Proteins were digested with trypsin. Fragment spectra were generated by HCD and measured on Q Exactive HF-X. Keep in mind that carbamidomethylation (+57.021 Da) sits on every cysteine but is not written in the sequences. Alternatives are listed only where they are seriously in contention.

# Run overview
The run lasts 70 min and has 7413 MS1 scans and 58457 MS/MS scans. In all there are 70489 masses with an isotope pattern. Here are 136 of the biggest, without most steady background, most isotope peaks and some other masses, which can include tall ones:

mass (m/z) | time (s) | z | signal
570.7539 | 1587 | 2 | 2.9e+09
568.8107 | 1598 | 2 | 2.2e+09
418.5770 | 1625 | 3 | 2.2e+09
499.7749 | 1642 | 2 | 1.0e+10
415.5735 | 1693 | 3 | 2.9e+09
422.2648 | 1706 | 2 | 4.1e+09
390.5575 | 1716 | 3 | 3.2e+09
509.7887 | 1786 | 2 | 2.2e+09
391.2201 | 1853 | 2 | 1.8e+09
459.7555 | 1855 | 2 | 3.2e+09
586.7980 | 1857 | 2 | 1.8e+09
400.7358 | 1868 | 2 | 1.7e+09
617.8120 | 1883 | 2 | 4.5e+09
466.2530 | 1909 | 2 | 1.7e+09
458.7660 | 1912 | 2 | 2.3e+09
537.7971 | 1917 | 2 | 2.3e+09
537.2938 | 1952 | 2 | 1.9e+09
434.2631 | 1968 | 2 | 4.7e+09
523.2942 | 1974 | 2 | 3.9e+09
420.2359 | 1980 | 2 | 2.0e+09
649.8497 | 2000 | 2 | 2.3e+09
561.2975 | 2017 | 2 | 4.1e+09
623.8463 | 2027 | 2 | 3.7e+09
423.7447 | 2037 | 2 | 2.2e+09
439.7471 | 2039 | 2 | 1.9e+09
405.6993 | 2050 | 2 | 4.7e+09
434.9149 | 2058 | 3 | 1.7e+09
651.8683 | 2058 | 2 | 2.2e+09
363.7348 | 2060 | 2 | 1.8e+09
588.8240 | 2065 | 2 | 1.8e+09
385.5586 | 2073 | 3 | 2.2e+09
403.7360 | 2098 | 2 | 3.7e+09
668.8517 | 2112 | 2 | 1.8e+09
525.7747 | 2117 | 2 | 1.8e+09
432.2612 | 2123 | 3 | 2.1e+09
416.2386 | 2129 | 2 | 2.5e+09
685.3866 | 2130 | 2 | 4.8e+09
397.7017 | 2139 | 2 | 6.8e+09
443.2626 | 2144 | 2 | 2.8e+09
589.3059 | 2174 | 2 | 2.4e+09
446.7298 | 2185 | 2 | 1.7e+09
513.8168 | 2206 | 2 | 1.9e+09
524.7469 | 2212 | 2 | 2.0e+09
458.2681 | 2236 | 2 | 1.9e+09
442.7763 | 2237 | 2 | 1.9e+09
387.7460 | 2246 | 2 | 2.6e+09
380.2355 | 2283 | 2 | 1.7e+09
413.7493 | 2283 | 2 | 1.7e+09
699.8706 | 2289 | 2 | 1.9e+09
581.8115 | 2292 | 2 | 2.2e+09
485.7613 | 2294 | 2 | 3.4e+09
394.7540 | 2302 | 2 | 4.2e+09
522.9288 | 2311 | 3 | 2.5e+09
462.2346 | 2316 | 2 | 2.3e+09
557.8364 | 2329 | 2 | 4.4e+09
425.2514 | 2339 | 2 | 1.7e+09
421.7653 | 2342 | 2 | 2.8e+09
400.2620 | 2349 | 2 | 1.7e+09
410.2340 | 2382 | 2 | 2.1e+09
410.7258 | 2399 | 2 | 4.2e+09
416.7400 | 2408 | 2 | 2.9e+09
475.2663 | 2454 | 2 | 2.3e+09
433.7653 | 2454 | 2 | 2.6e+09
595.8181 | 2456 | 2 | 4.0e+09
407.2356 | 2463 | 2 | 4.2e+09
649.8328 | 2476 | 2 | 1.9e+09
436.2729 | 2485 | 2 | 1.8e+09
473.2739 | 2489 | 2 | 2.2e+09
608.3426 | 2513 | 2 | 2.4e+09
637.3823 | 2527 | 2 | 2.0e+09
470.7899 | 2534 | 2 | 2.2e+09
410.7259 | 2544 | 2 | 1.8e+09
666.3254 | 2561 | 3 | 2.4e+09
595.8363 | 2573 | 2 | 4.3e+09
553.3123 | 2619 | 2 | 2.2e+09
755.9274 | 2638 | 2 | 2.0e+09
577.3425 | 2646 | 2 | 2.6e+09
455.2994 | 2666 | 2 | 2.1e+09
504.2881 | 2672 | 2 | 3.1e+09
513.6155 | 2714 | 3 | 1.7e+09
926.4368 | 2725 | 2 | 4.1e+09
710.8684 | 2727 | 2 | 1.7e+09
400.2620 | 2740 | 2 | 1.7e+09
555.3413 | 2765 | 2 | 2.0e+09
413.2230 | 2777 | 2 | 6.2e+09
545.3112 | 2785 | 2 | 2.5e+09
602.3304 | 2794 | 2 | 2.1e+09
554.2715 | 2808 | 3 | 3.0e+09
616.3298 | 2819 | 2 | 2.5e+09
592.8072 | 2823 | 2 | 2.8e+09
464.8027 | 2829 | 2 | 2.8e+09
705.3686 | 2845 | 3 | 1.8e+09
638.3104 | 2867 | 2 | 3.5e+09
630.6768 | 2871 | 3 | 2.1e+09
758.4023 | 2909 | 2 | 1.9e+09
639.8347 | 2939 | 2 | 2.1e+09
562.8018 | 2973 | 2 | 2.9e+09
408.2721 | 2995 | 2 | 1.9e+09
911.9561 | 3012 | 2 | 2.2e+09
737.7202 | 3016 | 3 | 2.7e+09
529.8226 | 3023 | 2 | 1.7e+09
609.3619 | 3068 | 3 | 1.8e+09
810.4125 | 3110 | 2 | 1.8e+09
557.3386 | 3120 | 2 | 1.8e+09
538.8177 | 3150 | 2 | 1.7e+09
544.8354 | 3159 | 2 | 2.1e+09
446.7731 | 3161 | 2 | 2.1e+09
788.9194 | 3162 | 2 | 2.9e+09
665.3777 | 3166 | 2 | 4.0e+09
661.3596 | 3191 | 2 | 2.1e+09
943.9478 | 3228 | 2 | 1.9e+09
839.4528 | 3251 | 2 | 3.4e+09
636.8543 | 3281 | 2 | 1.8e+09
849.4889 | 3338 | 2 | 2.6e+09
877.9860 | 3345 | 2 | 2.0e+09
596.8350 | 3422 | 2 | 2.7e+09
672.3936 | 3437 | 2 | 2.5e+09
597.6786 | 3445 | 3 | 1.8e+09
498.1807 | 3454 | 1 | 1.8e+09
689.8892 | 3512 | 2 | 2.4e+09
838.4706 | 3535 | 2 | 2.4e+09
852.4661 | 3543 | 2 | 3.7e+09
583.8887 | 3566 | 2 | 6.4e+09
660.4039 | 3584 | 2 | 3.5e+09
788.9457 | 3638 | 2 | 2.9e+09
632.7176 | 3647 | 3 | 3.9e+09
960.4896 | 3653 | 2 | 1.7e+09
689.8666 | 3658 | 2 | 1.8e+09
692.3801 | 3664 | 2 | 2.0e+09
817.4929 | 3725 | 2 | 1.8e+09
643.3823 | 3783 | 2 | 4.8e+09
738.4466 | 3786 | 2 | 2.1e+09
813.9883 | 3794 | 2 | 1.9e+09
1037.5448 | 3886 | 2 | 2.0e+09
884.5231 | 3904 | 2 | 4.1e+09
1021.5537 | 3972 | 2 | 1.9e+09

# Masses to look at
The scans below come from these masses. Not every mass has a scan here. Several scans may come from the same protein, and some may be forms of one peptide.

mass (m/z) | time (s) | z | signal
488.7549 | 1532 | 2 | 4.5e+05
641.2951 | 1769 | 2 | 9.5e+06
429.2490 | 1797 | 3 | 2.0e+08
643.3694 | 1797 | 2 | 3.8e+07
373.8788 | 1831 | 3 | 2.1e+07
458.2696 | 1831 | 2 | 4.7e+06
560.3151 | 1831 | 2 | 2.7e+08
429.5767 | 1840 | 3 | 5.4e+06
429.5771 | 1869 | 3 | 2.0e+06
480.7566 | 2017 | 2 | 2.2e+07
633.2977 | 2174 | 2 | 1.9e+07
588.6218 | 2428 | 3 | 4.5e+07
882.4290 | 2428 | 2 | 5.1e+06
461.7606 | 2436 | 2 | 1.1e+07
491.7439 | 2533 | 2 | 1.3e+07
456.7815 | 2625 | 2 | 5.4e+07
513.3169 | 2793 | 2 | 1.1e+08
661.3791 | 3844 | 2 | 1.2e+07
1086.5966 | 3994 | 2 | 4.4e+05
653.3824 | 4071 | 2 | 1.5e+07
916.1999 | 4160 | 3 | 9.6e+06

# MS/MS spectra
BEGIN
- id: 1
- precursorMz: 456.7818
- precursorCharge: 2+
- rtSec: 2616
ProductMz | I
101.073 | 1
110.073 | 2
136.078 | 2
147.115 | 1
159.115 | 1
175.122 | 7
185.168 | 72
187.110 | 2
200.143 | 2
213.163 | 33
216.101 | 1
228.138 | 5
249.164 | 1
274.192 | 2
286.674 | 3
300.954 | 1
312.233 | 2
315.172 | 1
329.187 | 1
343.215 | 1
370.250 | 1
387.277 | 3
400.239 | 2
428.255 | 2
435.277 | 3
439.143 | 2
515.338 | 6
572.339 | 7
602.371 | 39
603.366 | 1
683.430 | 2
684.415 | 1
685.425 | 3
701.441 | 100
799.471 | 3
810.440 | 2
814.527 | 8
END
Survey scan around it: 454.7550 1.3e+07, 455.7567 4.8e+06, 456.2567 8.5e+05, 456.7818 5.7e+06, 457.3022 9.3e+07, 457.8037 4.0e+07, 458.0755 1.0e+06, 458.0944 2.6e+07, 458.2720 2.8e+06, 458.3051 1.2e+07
Explained peaks:
ion	m/z
y1	175.122
y3	435.277
y4	572.339
y4^2+	286.674
y5	685.425
y5^2+	343.215
y6	799.471
y6^2+	400.239
b2	228.138
a2	200.143
imm. H	110.073
Peptide call: INIHFIR, 90%
Probably mixed in: VIVSQLVR, 2+, precursor 457.30. Ions: b2 213.163, y2 274.192, b3 312.233, y3 387.277, y4 515.338, y5 602.371, y6 701.441, y7 814.527

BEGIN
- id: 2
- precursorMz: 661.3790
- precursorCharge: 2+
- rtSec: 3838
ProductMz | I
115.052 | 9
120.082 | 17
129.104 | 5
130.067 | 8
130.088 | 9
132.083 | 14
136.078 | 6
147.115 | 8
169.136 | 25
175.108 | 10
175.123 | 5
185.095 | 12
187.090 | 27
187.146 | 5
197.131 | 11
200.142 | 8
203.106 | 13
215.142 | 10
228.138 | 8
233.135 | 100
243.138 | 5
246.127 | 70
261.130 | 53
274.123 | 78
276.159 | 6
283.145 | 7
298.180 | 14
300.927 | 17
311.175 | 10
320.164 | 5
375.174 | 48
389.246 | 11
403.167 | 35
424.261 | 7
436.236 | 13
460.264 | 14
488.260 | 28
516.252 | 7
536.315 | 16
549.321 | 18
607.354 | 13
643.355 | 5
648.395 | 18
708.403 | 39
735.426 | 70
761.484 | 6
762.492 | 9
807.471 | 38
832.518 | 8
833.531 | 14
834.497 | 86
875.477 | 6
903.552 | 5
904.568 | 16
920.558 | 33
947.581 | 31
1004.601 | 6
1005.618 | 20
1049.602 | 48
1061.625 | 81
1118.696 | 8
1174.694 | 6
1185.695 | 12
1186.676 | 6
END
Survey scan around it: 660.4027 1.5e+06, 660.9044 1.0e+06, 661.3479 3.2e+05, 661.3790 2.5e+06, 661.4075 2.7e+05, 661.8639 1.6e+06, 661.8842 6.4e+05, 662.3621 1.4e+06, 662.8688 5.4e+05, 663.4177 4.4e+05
Explained peaks:
ion	m/z
y1	175.123
y3	436.236
y4	549.321
y5	648.395
y6	735.426
y7	834.497
y8	947.581
y9	1061.625
b2	261.130
b3	375.174
b4	488.260
b2-CH4SO	197.131
b3-CH4SO	311.175
b4-CH4SO	424.261
a2	233.135
a4	460.264
internal IN-CO	200.142
internal IN	228.138
imm. F	120.082
Peptide call: M(ox)INIVSVLFNR, 99%
Probably mixed in: SWELVTAFLEK, 2+, precursor 661.86. Ions: y1 147.115, b2 274.123, y2 276.159, y3 389.246, b3 403.167, b4 516.252, y4 536.315, y5 607.354, y6 708.403, y7 807.471, y8 920.558, y9 1049.602

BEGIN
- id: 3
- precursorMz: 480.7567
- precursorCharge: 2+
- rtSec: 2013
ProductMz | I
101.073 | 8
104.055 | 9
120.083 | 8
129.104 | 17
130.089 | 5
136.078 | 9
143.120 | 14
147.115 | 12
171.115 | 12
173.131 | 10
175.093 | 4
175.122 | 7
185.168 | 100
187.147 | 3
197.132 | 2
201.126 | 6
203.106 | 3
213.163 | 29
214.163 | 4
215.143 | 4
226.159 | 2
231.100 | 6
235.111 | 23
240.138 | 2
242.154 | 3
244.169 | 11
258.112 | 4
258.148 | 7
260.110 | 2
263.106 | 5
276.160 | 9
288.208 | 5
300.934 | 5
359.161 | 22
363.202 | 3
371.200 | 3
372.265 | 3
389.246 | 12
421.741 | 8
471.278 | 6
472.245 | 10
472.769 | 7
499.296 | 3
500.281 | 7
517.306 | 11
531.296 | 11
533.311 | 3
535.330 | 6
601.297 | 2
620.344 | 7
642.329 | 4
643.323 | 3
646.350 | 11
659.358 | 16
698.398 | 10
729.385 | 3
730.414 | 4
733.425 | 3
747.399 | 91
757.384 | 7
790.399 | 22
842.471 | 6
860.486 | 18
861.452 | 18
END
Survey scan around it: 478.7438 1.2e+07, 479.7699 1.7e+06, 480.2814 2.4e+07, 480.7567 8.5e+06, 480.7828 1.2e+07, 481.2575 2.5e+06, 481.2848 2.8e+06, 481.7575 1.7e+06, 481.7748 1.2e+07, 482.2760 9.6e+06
Explained peaks:
ion	m/z
y1	175.122
y2	288.208
y4	531.296
y5	659.358
y6	790.399
b2	171.115
y5-NH3	642.329
a2	143.120
parent-NH3^2+	472.245
imm. Q	101.073
imm. M	104.055
Peptide call: VAMQNELR, 98%
Probably mixed in: VLTEQIEK, 2+, precursor 480.28. Ions: y1 147.115, b2 213.163, y2 276.160, y3 389.246, y4 517.306, y5 646.350, y6 747.399, y7 860.486

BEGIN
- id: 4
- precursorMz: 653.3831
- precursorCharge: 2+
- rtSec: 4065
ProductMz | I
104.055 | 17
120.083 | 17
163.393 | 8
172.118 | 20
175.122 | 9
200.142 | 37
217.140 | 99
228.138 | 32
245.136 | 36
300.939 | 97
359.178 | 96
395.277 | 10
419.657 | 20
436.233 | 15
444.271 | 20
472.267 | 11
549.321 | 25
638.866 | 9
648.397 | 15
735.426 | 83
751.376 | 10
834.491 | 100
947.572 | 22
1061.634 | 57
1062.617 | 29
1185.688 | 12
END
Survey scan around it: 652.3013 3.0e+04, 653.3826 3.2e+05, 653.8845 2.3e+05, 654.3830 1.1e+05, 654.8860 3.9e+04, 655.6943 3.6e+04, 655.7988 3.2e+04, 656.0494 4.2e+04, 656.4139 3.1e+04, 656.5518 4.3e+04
Relative to scan 2, this peptide measures about 15.99 Da lighter. Recurring here: scan 2's y1, y3, y4, y5, y6, y7, y8 and y9. Shifted by that mass: scan 2's b2 to 245.136, b3 to 359.178, b4 to 472.267.
Explained peaks:
ion	m/z
y1	175.122
y3	436.233
y4	549.321
y5	648.397
y6	735.426
y7	834.491
y8	947.572
y9	1061.634
b2	245.136
b3	359.178
b4	472.267
a2	217.140
a4	444.271
internal IN-CO	200.142
internal IN	228.138
imm. M	104.055
imm. F	120.083
Peptide call: MINIVSVLFNR, 99%

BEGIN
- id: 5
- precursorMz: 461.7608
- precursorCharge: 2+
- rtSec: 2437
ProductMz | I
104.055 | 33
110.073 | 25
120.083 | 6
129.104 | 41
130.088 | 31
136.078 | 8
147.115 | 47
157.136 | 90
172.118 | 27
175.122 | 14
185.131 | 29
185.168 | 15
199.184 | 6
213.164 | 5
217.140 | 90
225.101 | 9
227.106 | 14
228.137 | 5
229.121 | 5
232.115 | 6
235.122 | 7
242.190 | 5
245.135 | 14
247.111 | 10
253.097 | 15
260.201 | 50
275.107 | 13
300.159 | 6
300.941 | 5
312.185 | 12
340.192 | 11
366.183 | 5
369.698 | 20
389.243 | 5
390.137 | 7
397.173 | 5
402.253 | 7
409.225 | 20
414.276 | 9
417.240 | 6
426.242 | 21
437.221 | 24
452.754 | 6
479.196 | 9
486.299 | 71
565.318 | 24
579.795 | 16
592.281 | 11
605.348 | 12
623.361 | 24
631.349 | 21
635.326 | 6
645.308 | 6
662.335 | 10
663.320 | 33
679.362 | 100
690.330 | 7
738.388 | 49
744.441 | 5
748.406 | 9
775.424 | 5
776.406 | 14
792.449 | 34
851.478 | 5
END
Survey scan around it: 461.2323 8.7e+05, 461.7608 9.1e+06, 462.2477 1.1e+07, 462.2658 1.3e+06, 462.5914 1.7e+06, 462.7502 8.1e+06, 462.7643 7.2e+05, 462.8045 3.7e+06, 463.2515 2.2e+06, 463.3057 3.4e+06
Explained peaks:
ion	m/z
y1	147.115
y2	260.201
y3	389.243
y4	486.299
y5	623.361
y5^2+	312.185
y6	738.388
y6^2+	369.698
y7	851.478
y7^2+	426.242
b2	185.131
b3	300.159
b4	437.221
b6	663.320
b7	776.406
y1-H2O	129.104
y1-NH3	130.088
y2-H2O	242.190
y5-H2O	605.348
y7-H2O^2+	417.240
b6-H2O	645.308
a2	157.136
a4	409.225
a6	635.326
a7	748.406
parent-H2O^2+	452.754
internal DH-CO	225.101
internal PE	227.106
internal LD	229.121
internal HP	235.122
internal DH	253.097
internal PEI	340.192
internal LDH	366.183
internal DHPE	479.196
imm. H	110.073
Peptide call: ALDHPEIK, 99%

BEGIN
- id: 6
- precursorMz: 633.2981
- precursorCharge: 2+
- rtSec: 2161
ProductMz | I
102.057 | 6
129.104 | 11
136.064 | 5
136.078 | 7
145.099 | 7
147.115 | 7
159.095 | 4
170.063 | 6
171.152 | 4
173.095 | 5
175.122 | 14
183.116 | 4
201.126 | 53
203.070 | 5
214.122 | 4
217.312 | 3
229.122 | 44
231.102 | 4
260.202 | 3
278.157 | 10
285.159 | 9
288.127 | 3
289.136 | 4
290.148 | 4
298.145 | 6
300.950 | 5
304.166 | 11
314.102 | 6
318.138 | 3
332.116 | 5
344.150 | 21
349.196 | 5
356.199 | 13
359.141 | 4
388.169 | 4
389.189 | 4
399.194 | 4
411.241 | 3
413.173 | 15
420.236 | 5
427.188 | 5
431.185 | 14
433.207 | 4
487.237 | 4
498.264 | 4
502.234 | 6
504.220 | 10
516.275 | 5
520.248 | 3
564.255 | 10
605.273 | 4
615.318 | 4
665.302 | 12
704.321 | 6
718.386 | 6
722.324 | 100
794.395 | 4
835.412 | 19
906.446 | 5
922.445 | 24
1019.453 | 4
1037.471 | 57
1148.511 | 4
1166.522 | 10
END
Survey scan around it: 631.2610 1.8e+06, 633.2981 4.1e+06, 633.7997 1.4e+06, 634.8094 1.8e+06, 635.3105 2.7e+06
Explained peaks:
ion	m/z
y1	175.122
y2	304.166
y3	433.207
y4	564.255
y5	665.302
y6	722.324
y7	835.412
y8	922.445
y9	1037.471
y10	1166.522
b2	229.122
b3	344.150
b4	431.185
y6-H2O	704.321
y9-H2O	1019.453
y10-H2O	1148.511
b4-H2O	413.173
a2	201.126
internal DS	203.070
internal EDS-H2O	314.102
internal EDS	332.116
imm. E	102.057
Peptide call: VEDSIGTMEER, 99%

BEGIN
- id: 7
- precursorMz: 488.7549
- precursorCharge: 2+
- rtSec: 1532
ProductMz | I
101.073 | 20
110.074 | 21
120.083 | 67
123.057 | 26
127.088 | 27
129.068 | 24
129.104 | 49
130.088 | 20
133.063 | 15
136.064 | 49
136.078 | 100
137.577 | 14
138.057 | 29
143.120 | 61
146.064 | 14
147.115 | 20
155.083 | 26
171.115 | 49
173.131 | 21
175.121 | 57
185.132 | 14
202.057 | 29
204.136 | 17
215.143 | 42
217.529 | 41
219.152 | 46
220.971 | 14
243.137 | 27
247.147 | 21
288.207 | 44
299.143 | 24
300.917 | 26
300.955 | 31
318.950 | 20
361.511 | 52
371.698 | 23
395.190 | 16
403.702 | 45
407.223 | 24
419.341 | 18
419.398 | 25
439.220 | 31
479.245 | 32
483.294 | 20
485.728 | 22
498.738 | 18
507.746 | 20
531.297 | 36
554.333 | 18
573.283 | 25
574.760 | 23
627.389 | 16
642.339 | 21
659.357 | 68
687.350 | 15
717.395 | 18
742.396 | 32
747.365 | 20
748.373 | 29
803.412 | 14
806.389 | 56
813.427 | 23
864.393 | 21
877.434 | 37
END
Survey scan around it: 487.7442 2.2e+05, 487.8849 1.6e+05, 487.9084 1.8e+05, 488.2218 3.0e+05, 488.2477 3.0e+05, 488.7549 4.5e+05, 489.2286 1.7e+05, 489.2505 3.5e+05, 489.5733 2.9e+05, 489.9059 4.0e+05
Relative to scan 3, the neutral mass is about 16.00 Da heavier. Recurring here: scan 3's b2, y1, y2, y4 and y5. Shifted by that mass: scan 3's y6 to 806.389.
Explained peaks:
ion	m/z
y1	175.121
y2	288.207
y4	531.297
y5	659.357
y6	806.389
y6^2+	403.702
y7	877.434
y7^2+	439.220
b2	171.115
y6-CH4SO	742.396
y6-CH4SO^2+	371.698
y6-NH3^2+	395.190
y7-CH4SO	813.427
y7-CH4SO^2+	407.223
a2	143.120
imm. Q	101.073
Peptide call: VAM(ox)QNELR, 99%

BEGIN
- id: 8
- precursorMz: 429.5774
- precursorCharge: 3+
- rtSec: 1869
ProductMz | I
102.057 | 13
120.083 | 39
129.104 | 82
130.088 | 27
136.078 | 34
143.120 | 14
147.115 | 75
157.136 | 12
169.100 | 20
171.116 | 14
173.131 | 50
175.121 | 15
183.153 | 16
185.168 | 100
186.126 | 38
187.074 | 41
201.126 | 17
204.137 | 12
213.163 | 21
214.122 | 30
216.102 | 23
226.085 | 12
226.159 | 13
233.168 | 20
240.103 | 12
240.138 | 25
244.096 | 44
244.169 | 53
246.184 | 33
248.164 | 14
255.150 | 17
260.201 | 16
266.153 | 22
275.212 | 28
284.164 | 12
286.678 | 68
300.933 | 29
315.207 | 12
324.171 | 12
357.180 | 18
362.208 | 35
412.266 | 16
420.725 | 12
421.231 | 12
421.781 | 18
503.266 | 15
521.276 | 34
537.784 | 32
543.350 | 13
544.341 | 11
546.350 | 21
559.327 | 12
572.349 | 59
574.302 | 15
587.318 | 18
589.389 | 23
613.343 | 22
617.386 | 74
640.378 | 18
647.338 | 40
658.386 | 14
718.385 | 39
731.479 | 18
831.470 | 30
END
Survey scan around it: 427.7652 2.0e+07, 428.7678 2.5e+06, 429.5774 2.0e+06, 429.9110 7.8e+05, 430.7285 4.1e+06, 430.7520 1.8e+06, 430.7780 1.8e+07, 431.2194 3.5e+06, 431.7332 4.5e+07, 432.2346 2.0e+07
Explained peaks:
ion	m/z
y1	147.115
y2	275.212
y6	718.385
y7	831.470
y9^2+	537.784
y10^2+	587.318
b2	213.163
b6	640.378
y1-H2O	129.104
y1-NH3	130.088
a2	185.168
internal NEL	357.180
imm. E	102.057
Peptide call: LVNELAQEN(deam)KK, 75%; alternatively LVNELAQ(deam)ENKK, 20%
The site of the modification is ambiguous.

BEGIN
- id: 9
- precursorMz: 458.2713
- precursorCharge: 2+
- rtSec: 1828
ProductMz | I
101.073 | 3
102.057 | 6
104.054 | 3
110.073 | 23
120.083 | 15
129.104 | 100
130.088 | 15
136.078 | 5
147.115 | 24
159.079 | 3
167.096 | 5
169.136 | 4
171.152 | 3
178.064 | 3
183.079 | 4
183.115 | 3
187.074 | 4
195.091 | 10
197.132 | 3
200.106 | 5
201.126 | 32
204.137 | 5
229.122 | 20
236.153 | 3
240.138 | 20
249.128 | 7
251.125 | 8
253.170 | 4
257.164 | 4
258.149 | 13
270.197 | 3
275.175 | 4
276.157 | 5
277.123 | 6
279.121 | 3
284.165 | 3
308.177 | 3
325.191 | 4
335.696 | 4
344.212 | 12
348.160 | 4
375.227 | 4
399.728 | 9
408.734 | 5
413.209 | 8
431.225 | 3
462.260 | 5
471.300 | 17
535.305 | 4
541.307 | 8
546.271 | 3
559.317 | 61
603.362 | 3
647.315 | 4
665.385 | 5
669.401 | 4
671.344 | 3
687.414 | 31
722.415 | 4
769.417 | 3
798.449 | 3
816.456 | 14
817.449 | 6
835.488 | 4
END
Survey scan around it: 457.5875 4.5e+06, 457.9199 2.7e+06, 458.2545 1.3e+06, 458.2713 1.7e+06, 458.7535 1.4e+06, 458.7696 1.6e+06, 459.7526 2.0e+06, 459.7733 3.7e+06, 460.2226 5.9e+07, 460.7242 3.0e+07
Explained peaks:
ion	m/z
y1	147.115
y2	276.157
y3	375.227
y4	462.260
y5	559.317
y6	687.414
y6^2+	344.212
y7	816.456
y7^2+	408.734
b2	229.122
b5	541.307
b7	769.417
y1-H2O	129.104
y1-NH3	130.088
y2-H2O	258.149
y6-H2O	669.401
y6-NH3^2+	335.696
y7-H2O	798.449
y7-H2O^2+	399.728
a2	201.126
internal PSV	284.165
internal PSVE	413.209
imm. E	102.057
Peptide call: VEKPSVEK, 90%

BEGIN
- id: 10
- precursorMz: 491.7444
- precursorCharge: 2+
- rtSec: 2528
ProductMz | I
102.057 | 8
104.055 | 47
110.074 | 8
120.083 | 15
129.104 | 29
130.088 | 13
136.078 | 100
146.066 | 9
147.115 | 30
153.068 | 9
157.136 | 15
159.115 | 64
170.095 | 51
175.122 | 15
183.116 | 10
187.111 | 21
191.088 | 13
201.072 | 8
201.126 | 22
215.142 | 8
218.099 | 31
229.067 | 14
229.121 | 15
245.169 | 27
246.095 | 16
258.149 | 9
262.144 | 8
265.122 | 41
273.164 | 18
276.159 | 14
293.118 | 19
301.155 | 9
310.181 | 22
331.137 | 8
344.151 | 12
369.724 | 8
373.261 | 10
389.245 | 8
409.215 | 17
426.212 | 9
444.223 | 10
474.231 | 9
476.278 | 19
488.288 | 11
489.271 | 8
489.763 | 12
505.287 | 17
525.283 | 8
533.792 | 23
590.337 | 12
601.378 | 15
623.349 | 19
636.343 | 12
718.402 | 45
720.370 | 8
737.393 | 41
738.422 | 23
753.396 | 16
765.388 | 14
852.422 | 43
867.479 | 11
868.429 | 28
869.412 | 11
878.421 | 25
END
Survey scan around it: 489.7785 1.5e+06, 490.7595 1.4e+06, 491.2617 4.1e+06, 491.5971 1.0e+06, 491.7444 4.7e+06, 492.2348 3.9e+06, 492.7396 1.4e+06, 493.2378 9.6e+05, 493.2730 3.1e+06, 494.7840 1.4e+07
Explained peaks:
ion	m/z
y1	147.115
y2	276.159
y3	389.245
y4	476.278
y5	623.349
y6	737.393
y7	868.429
b2	246.095
y1-H2O	129.104
y1-NH3	130.088
y2-H2O	258.149
y6-NH3	720.370
y7-NH3^2+	426.212
b2-NH3	229.067
a2	218.099
imm. E	102.057
imm. M	104.055
imm. F	120.083
Peptide call: NMNFSIEK, 99%
Probably mixed in: YEIAQEHLDVVR, 3+, precursor 491.26. Ions: y1 175.122, b2 293.118, y3 373.261, y4 488.288, y5 601.378, y7 867.479

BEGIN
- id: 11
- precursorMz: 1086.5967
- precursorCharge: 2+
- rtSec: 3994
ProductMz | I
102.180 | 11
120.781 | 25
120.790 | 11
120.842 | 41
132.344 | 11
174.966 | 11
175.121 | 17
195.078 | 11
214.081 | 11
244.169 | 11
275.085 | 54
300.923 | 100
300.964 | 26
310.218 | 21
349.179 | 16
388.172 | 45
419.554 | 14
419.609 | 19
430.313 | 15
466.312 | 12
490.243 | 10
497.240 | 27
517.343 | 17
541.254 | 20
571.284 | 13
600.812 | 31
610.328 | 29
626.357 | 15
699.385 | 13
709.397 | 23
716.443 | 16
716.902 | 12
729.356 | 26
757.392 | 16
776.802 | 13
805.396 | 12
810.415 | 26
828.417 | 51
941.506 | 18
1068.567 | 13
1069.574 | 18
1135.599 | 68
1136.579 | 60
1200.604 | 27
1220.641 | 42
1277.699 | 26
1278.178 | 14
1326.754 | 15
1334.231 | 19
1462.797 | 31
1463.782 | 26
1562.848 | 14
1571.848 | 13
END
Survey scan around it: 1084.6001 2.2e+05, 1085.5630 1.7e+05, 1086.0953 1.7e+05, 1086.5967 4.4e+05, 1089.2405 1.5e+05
Explained peaks: -
Peptide call: no confident match

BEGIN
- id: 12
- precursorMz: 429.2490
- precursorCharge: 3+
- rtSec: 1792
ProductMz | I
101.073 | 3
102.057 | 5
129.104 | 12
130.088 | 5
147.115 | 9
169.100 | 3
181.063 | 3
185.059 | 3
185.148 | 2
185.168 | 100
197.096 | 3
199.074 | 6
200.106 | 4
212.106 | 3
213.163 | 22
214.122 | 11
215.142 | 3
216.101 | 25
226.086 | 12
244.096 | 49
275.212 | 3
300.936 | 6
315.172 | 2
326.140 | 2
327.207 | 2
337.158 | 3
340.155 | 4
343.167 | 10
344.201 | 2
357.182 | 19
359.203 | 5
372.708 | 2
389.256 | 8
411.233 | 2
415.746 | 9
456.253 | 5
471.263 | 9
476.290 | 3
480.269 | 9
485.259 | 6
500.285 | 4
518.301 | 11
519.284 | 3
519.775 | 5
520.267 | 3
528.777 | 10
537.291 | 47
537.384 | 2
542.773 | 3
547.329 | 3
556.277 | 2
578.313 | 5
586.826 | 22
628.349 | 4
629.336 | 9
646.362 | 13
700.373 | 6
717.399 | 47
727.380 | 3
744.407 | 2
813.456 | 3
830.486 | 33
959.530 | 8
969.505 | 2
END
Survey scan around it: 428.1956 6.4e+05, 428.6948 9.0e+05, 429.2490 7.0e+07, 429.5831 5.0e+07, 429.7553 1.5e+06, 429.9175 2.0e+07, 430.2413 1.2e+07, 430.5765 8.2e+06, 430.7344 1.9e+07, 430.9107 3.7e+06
Explained peaks:
ion	m/z
y1	147.115
y2	275.212
y3	389.256
y4	518.301
y5	646.362
y6	717.399
y6^2+	359.203
y7	830.486
y7^2+	415.746
y8	959.530
y8^2+	480.269
y9^2+	537.291
y10^2+	586.826
b2	213.163
b3	327.207
b4	456.253
y1-H2O	129.104
y1-NH3	130.088
y4-H2O	500.285
y5-H2O	628.349
y5-NH3	629.336
y5-NH3^2+	315.172
y6-NH3	700.373
y7-NH3	813.456
y8-H2O^2+	471.263
y9-NH3^2+	528.777
y10-NH3^2+	578.313
a2	185.168
internal AQ	200.106
internal VN	214.122
internal NE-CO	216.101
internal NE-H2O	226.086
internal NE	244.096
internal VNE	343.167
internal NEL	357.182
imm. Q	101.073
imm. E	102.057
Peptide call: LVNELAQENKK, 99%

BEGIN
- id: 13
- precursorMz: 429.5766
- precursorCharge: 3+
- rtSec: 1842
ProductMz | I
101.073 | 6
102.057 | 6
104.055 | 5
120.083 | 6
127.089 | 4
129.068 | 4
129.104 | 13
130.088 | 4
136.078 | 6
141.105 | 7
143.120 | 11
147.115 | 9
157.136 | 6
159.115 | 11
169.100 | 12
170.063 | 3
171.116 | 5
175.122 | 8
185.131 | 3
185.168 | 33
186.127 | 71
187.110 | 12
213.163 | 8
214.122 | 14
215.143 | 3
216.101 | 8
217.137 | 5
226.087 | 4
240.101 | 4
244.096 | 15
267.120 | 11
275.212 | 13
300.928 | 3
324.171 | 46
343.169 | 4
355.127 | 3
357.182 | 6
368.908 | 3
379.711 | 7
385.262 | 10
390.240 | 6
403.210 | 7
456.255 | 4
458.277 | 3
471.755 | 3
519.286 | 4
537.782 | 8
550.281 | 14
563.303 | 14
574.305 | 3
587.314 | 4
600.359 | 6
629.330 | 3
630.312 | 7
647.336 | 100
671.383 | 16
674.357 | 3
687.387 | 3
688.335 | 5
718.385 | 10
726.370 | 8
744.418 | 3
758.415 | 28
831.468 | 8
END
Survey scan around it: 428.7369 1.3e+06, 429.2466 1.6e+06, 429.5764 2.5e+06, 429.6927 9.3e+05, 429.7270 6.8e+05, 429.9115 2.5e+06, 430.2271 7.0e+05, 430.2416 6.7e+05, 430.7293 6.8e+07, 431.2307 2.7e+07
Against scan 12, this peptide measures about 0.98 Da heavier. The peaks in common include that scan's b2, b4, y1 and y2. Moved by the same mass, divided by the ion's charge: that scan's y3 to 390.240, y4 to 519.286, y6 to 718.385, y7 to 831.468, y9^2+ to 537.782.
Explained peaks:
ion	m/z
y1	147.115
y2	275.212
y3	390.240
y4	519.286
y6	718.385
y7	831.468
y9^2+	537.782
y10^2+	587.314
b2	213.163
b4	456.255
y1-H2O	129.104
y1-NH3	130.088
y3-NH3^2+	187.110
y5-H2O	629.330
y8-H2O^2+	471.755
a2	185.168
internal LA-CO	157.136
internal LA	185.131
internal VN-CO	186.127
internal VN	214.122
internal NE-CO	216.101
internal NE-H2O	226.087
internal NE	244.096
internal VNE	343.169
internal NEL	357.182
imm. Q	101.073
imm. E	102.057
Peptide call: LVNELAQEN(deam)KK, 99%

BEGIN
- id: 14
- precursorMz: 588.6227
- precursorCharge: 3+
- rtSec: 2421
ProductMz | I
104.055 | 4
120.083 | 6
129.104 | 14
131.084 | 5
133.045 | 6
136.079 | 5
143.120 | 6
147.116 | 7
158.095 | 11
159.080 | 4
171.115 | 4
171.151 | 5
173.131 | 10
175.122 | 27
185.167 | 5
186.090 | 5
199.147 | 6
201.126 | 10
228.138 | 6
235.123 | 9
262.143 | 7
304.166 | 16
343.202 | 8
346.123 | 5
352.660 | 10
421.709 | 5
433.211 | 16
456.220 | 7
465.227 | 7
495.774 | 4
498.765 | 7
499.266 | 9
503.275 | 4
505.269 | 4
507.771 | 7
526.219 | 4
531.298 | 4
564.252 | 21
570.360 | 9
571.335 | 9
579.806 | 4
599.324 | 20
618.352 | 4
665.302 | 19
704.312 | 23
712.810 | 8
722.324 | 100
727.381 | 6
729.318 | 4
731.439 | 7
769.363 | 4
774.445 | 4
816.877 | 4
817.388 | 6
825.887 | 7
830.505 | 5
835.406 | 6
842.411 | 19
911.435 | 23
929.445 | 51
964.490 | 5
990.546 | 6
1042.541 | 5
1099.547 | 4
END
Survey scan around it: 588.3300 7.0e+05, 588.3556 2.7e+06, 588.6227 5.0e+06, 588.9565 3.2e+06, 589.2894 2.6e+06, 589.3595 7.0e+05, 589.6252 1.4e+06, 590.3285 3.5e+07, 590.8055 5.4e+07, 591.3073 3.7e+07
Against scan 6, the neutral mass is about 498.26 Da heavier. The peaks in common include that scan's y1, y2, y3, y4, y5, y6 and y7. Shifted by that mass: scan 6's b2 to 727.381 (b6 here), b3 to 842.411 (b7 here), b4 to 929.445 (b8 here).
Explained peaks:
ion	m/z
y1	175.122
y2	304.166
y3	433.211
y4	564.252
y5	665.302
y6	722.324
y7	835.406
y14^2+	825.887
b2	228.138
b4	499.266
b6	727.381
b7	842.411
b7^2+	421.709
b8	929.445
b8^2+	465.227
b9	1042.541
b10	1099.547
y1-NH3	158.095
y6-H2O	704.312
y6-H2O^2+	352.660
y14-H2O^2+	816.877
b8-H2O	911.435
b8-H2O^2+	456.220
internal GT-CO	131.084
internal IG-CO	143.120
internal GT	159.080
internal IG	171.115
internal SI-CO	173.131
internal SI	201.126
imm. M	104.055
Peptide call: LNDRVEDSIGTMEER, 99%

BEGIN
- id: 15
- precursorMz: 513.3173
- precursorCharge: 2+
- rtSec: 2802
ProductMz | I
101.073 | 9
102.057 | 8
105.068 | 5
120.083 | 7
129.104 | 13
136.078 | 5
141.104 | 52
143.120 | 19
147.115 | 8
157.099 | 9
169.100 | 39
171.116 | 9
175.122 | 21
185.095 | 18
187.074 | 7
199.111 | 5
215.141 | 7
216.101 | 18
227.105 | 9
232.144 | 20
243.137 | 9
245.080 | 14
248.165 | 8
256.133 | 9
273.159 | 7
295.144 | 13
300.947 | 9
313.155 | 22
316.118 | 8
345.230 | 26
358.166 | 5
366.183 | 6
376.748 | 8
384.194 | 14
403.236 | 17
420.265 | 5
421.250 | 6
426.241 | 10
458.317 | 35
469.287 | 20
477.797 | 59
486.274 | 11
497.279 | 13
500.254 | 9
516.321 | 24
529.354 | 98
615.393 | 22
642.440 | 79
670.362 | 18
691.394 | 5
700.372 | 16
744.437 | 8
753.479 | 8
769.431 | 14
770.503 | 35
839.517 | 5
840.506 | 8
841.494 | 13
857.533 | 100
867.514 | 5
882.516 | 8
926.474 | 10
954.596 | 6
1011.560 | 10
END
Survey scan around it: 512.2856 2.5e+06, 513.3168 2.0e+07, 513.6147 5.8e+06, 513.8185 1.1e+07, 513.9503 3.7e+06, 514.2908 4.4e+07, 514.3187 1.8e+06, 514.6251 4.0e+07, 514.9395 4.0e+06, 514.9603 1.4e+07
Explained peaks:
ion	m/z
y1	175.122
y2	232.144
y3	345.230
y4	458.317
y5	529.354
y6	642.440
y7	770.503
y8	857.533
y9	954.596
y9^2+	477.797
b2	169.100
b3	256.133
b4	384.194
b5	497.279
y7-NH3	753.479
y8-H2O	839.517
y8-NH3	840.506
y8-H2O^2+	420.265
y9-NH3^2+	469.287
b4-H2O	366.183
a2	141.104
internal PS-CO	157.099
internal PS	185.095
internal SQ	216.101
internal PSQ-H2O	295.144
internal PSQ	313.155
internal PSQL	426.241
imm. Q	101.073
Peptide call: APSQLAILGR, 99%
Probably mixed in: VADEIEIVGIHDTK, 3+, precursor 513.61. Ions: y1 147.115, b2 171.116, y2 248.165, y4 500.254, y6 670.362, y7 769.431, y8 882.516, y9 1011.560

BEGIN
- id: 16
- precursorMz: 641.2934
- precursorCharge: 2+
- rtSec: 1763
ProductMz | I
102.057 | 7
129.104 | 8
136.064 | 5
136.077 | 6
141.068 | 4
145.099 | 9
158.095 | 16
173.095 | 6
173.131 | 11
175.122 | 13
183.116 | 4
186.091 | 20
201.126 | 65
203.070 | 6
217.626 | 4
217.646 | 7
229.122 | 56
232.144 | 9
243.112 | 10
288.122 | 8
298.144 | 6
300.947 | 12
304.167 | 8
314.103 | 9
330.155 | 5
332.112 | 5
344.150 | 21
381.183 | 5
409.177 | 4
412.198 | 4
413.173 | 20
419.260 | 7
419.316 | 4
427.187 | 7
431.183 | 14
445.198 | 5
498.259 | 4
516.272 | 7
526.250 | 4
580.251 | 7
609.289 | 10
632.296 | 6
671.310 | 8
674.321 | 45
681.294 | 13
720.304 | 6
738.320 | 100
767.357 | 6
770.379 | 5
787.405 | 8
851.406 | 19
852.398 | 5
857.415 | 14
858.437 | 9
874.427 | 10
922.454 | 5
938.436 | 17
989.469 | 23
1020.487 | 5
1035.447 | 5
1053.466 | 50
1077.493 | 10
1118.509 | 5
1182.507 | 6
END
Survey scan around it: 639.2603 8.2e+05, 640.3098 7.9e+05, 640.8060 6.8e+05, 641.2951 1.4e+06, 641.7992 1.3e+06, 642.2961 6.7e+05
Compared with scan 6, this peptide measures about 15.99 Da heavier. Shared peaks include scan 6's b2, b3, b4, y1 and y2. Moved by the same mass: that scan's y4 to 580.251, y5 to 681.294, y6 to 738.320, y7 to 851.406, y8 to 938.436.
Explained peaks:
ion	m/z
y1	175.122
y2	304.167
y4	580.251
y5	681.294
y6	738.320
y7	851.406
y8	938.436
y9	1053.466
y10	1182.507
b2	229.122
b3	344.150
b4	431.183
y1-NH3	158.095
y6-CH4SO	674.321
y6-H2O	720.304
y7-CH4SO	787.405
y9-CH4SO	989.469
y9-H2O	1035.447
y10-CH4SO	1118.509
b4-H2O	413.173
a2	201.126
internal DS	203.070
internal EDS-H2O	314.103
internal EDS	332.112
internal EDSI	445.198
imm. E	102.057
Peptide call: VEDSIGTM(ox)EER, 99%

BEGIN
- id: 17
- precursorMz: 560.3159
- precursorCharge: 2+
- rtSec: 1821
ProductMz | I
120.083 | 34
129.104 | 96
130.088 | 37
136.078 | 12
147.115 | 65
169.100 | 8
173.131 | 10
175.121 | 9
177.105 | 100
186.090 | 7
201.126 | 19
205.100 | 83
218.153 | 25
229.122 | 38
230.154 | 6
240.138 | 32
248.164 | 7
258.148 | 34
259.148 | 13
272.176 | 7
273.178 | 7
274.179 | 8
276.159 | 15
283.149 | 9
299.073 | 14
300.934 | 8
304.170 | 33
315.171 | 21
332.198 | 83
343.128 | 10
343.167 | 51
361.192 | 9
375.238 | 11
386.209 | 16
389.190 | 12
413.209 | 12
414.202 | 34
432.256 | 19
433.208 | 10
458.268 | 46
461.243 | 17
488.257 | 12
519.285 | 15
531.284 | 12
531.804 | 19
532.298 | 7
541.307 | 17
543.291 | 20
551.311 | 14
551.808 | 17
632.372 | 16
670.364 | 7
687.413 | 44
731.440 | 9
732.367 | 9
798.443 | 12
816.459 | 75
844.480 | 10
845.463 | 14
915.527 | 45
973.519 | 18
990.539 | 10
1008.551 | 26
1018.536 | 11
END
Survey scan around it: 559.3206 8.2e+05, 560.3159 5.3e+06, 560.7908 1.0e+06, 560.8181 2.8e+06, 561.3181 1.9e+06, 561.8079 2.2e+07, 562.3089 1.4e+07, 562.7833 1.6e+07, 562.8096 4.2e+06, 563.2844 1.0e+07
Against scan 9, this peptide measures about 204.09 Da heavier. The two peak together, so the shorter may have broken off the longer in the ion source. Shared peaks include that scan's y1, y2, y6 and y7. Shifted by that mass: that scan's b7 to 973.519 (b9 here).
Explained peaks:
ion	m/z
y1	147.115
y2	276.159
y6	687.413
y7	816.459
y8	915.527
y8^2+	458.268
y9^2+	531.804
b2	205.100
b3	304.170
b9	973.519
y1-H2O	129.104
y1-NH3	130.088
y2-H2O	258.148
y5-H2O	541.307
y7-H2O	798.443
a2	177.105
parent-H2O^2+	551.311
internal VE-CO	201.126
internal VE	229.122
internal PSVE	413.209
imm. F	120.083
parent-H2O^2+ 13C	551.808
Peptide call: GFVEKPSVEK, 99%

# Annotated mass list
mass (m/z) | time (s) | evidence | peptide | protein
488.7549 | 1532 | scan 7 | VAM(ox)QNELR | potA
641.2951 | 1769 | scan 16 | VEDSIGTM(ox)EER | DUF1269 domain-containing protein (A0A1D2KAT2)
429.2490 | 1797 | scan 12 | LVNELAQENKK | galU
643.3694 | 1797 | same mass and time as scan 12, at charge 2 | LVNELAQENKK | galU
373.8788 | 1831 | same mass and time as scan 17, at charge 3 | GFVEKPSVEK | galU
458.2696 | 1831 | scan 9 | VEKPSVEK | galU
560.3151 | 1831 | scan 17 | GFVEKPSVEK | galU
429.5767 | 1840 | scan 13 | LVNELAQEN(deam)KK | galU
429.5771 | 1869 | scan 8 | LVNELAQEN(deam)KK (site uncertain) | galU
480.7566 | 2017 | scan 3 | VAMQNELR | potA
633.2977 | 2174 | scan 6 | VEDSIGTMEER | DUF1269 domain-containing protein (A0A1D2KAT2)
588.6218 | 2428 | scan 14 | LNDRVEDSIGTMEER | DUF1269 domain-containing protein (A0A1D2KAT2)
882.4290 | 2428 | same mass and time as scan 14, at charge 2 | LNDRVEDSIGTMEER | DUF1269 domain-containing protein (A0A1D2KAT2)
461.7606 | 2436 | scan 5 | ALDHPEIK | galU
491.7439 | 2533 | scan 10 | NMNFSIEK | potA
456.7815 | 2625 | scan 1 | INIHFIR | galU
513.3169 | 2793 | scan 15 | APSQLAILGR | galU
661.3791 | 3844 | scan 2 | M(ox)INIVSVLFNR | DUF1269 domain-containing protein (A0A1D2KAT2)
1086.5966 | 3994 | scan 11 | unassigned | -
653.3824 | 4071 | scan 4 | MINIVSVLFNR | DUF1269 domain-containing protein (A0A1D2KAT2)
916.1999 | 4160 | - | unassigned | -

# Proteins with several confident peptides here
- Scans 1, 5, 8, 9, 12, 13, 15 and 17: 6 peptides of UTP--glucose-1-phosphate uridylyltransferase (galU, A0A1D2LPG8). These scans cover residues 95-101, 186-205, 268-275 and 281-291 of its 291 residues.
- Scans 2, 4, 6, 14 and 16: 3 peptides of DUF1269 domain-containing protein (BTBSAS_230019, A0A1D2KAT2). These scans cover residues 1-11 and 175-189 of its 196 residues.
- Scans 3, 7 and 10: 2 peptides of ABC transporter ATP-binding protein (potA, A0A1D2K0H1). These scans cover residues 23-30 and 172-179 of its 362 residues.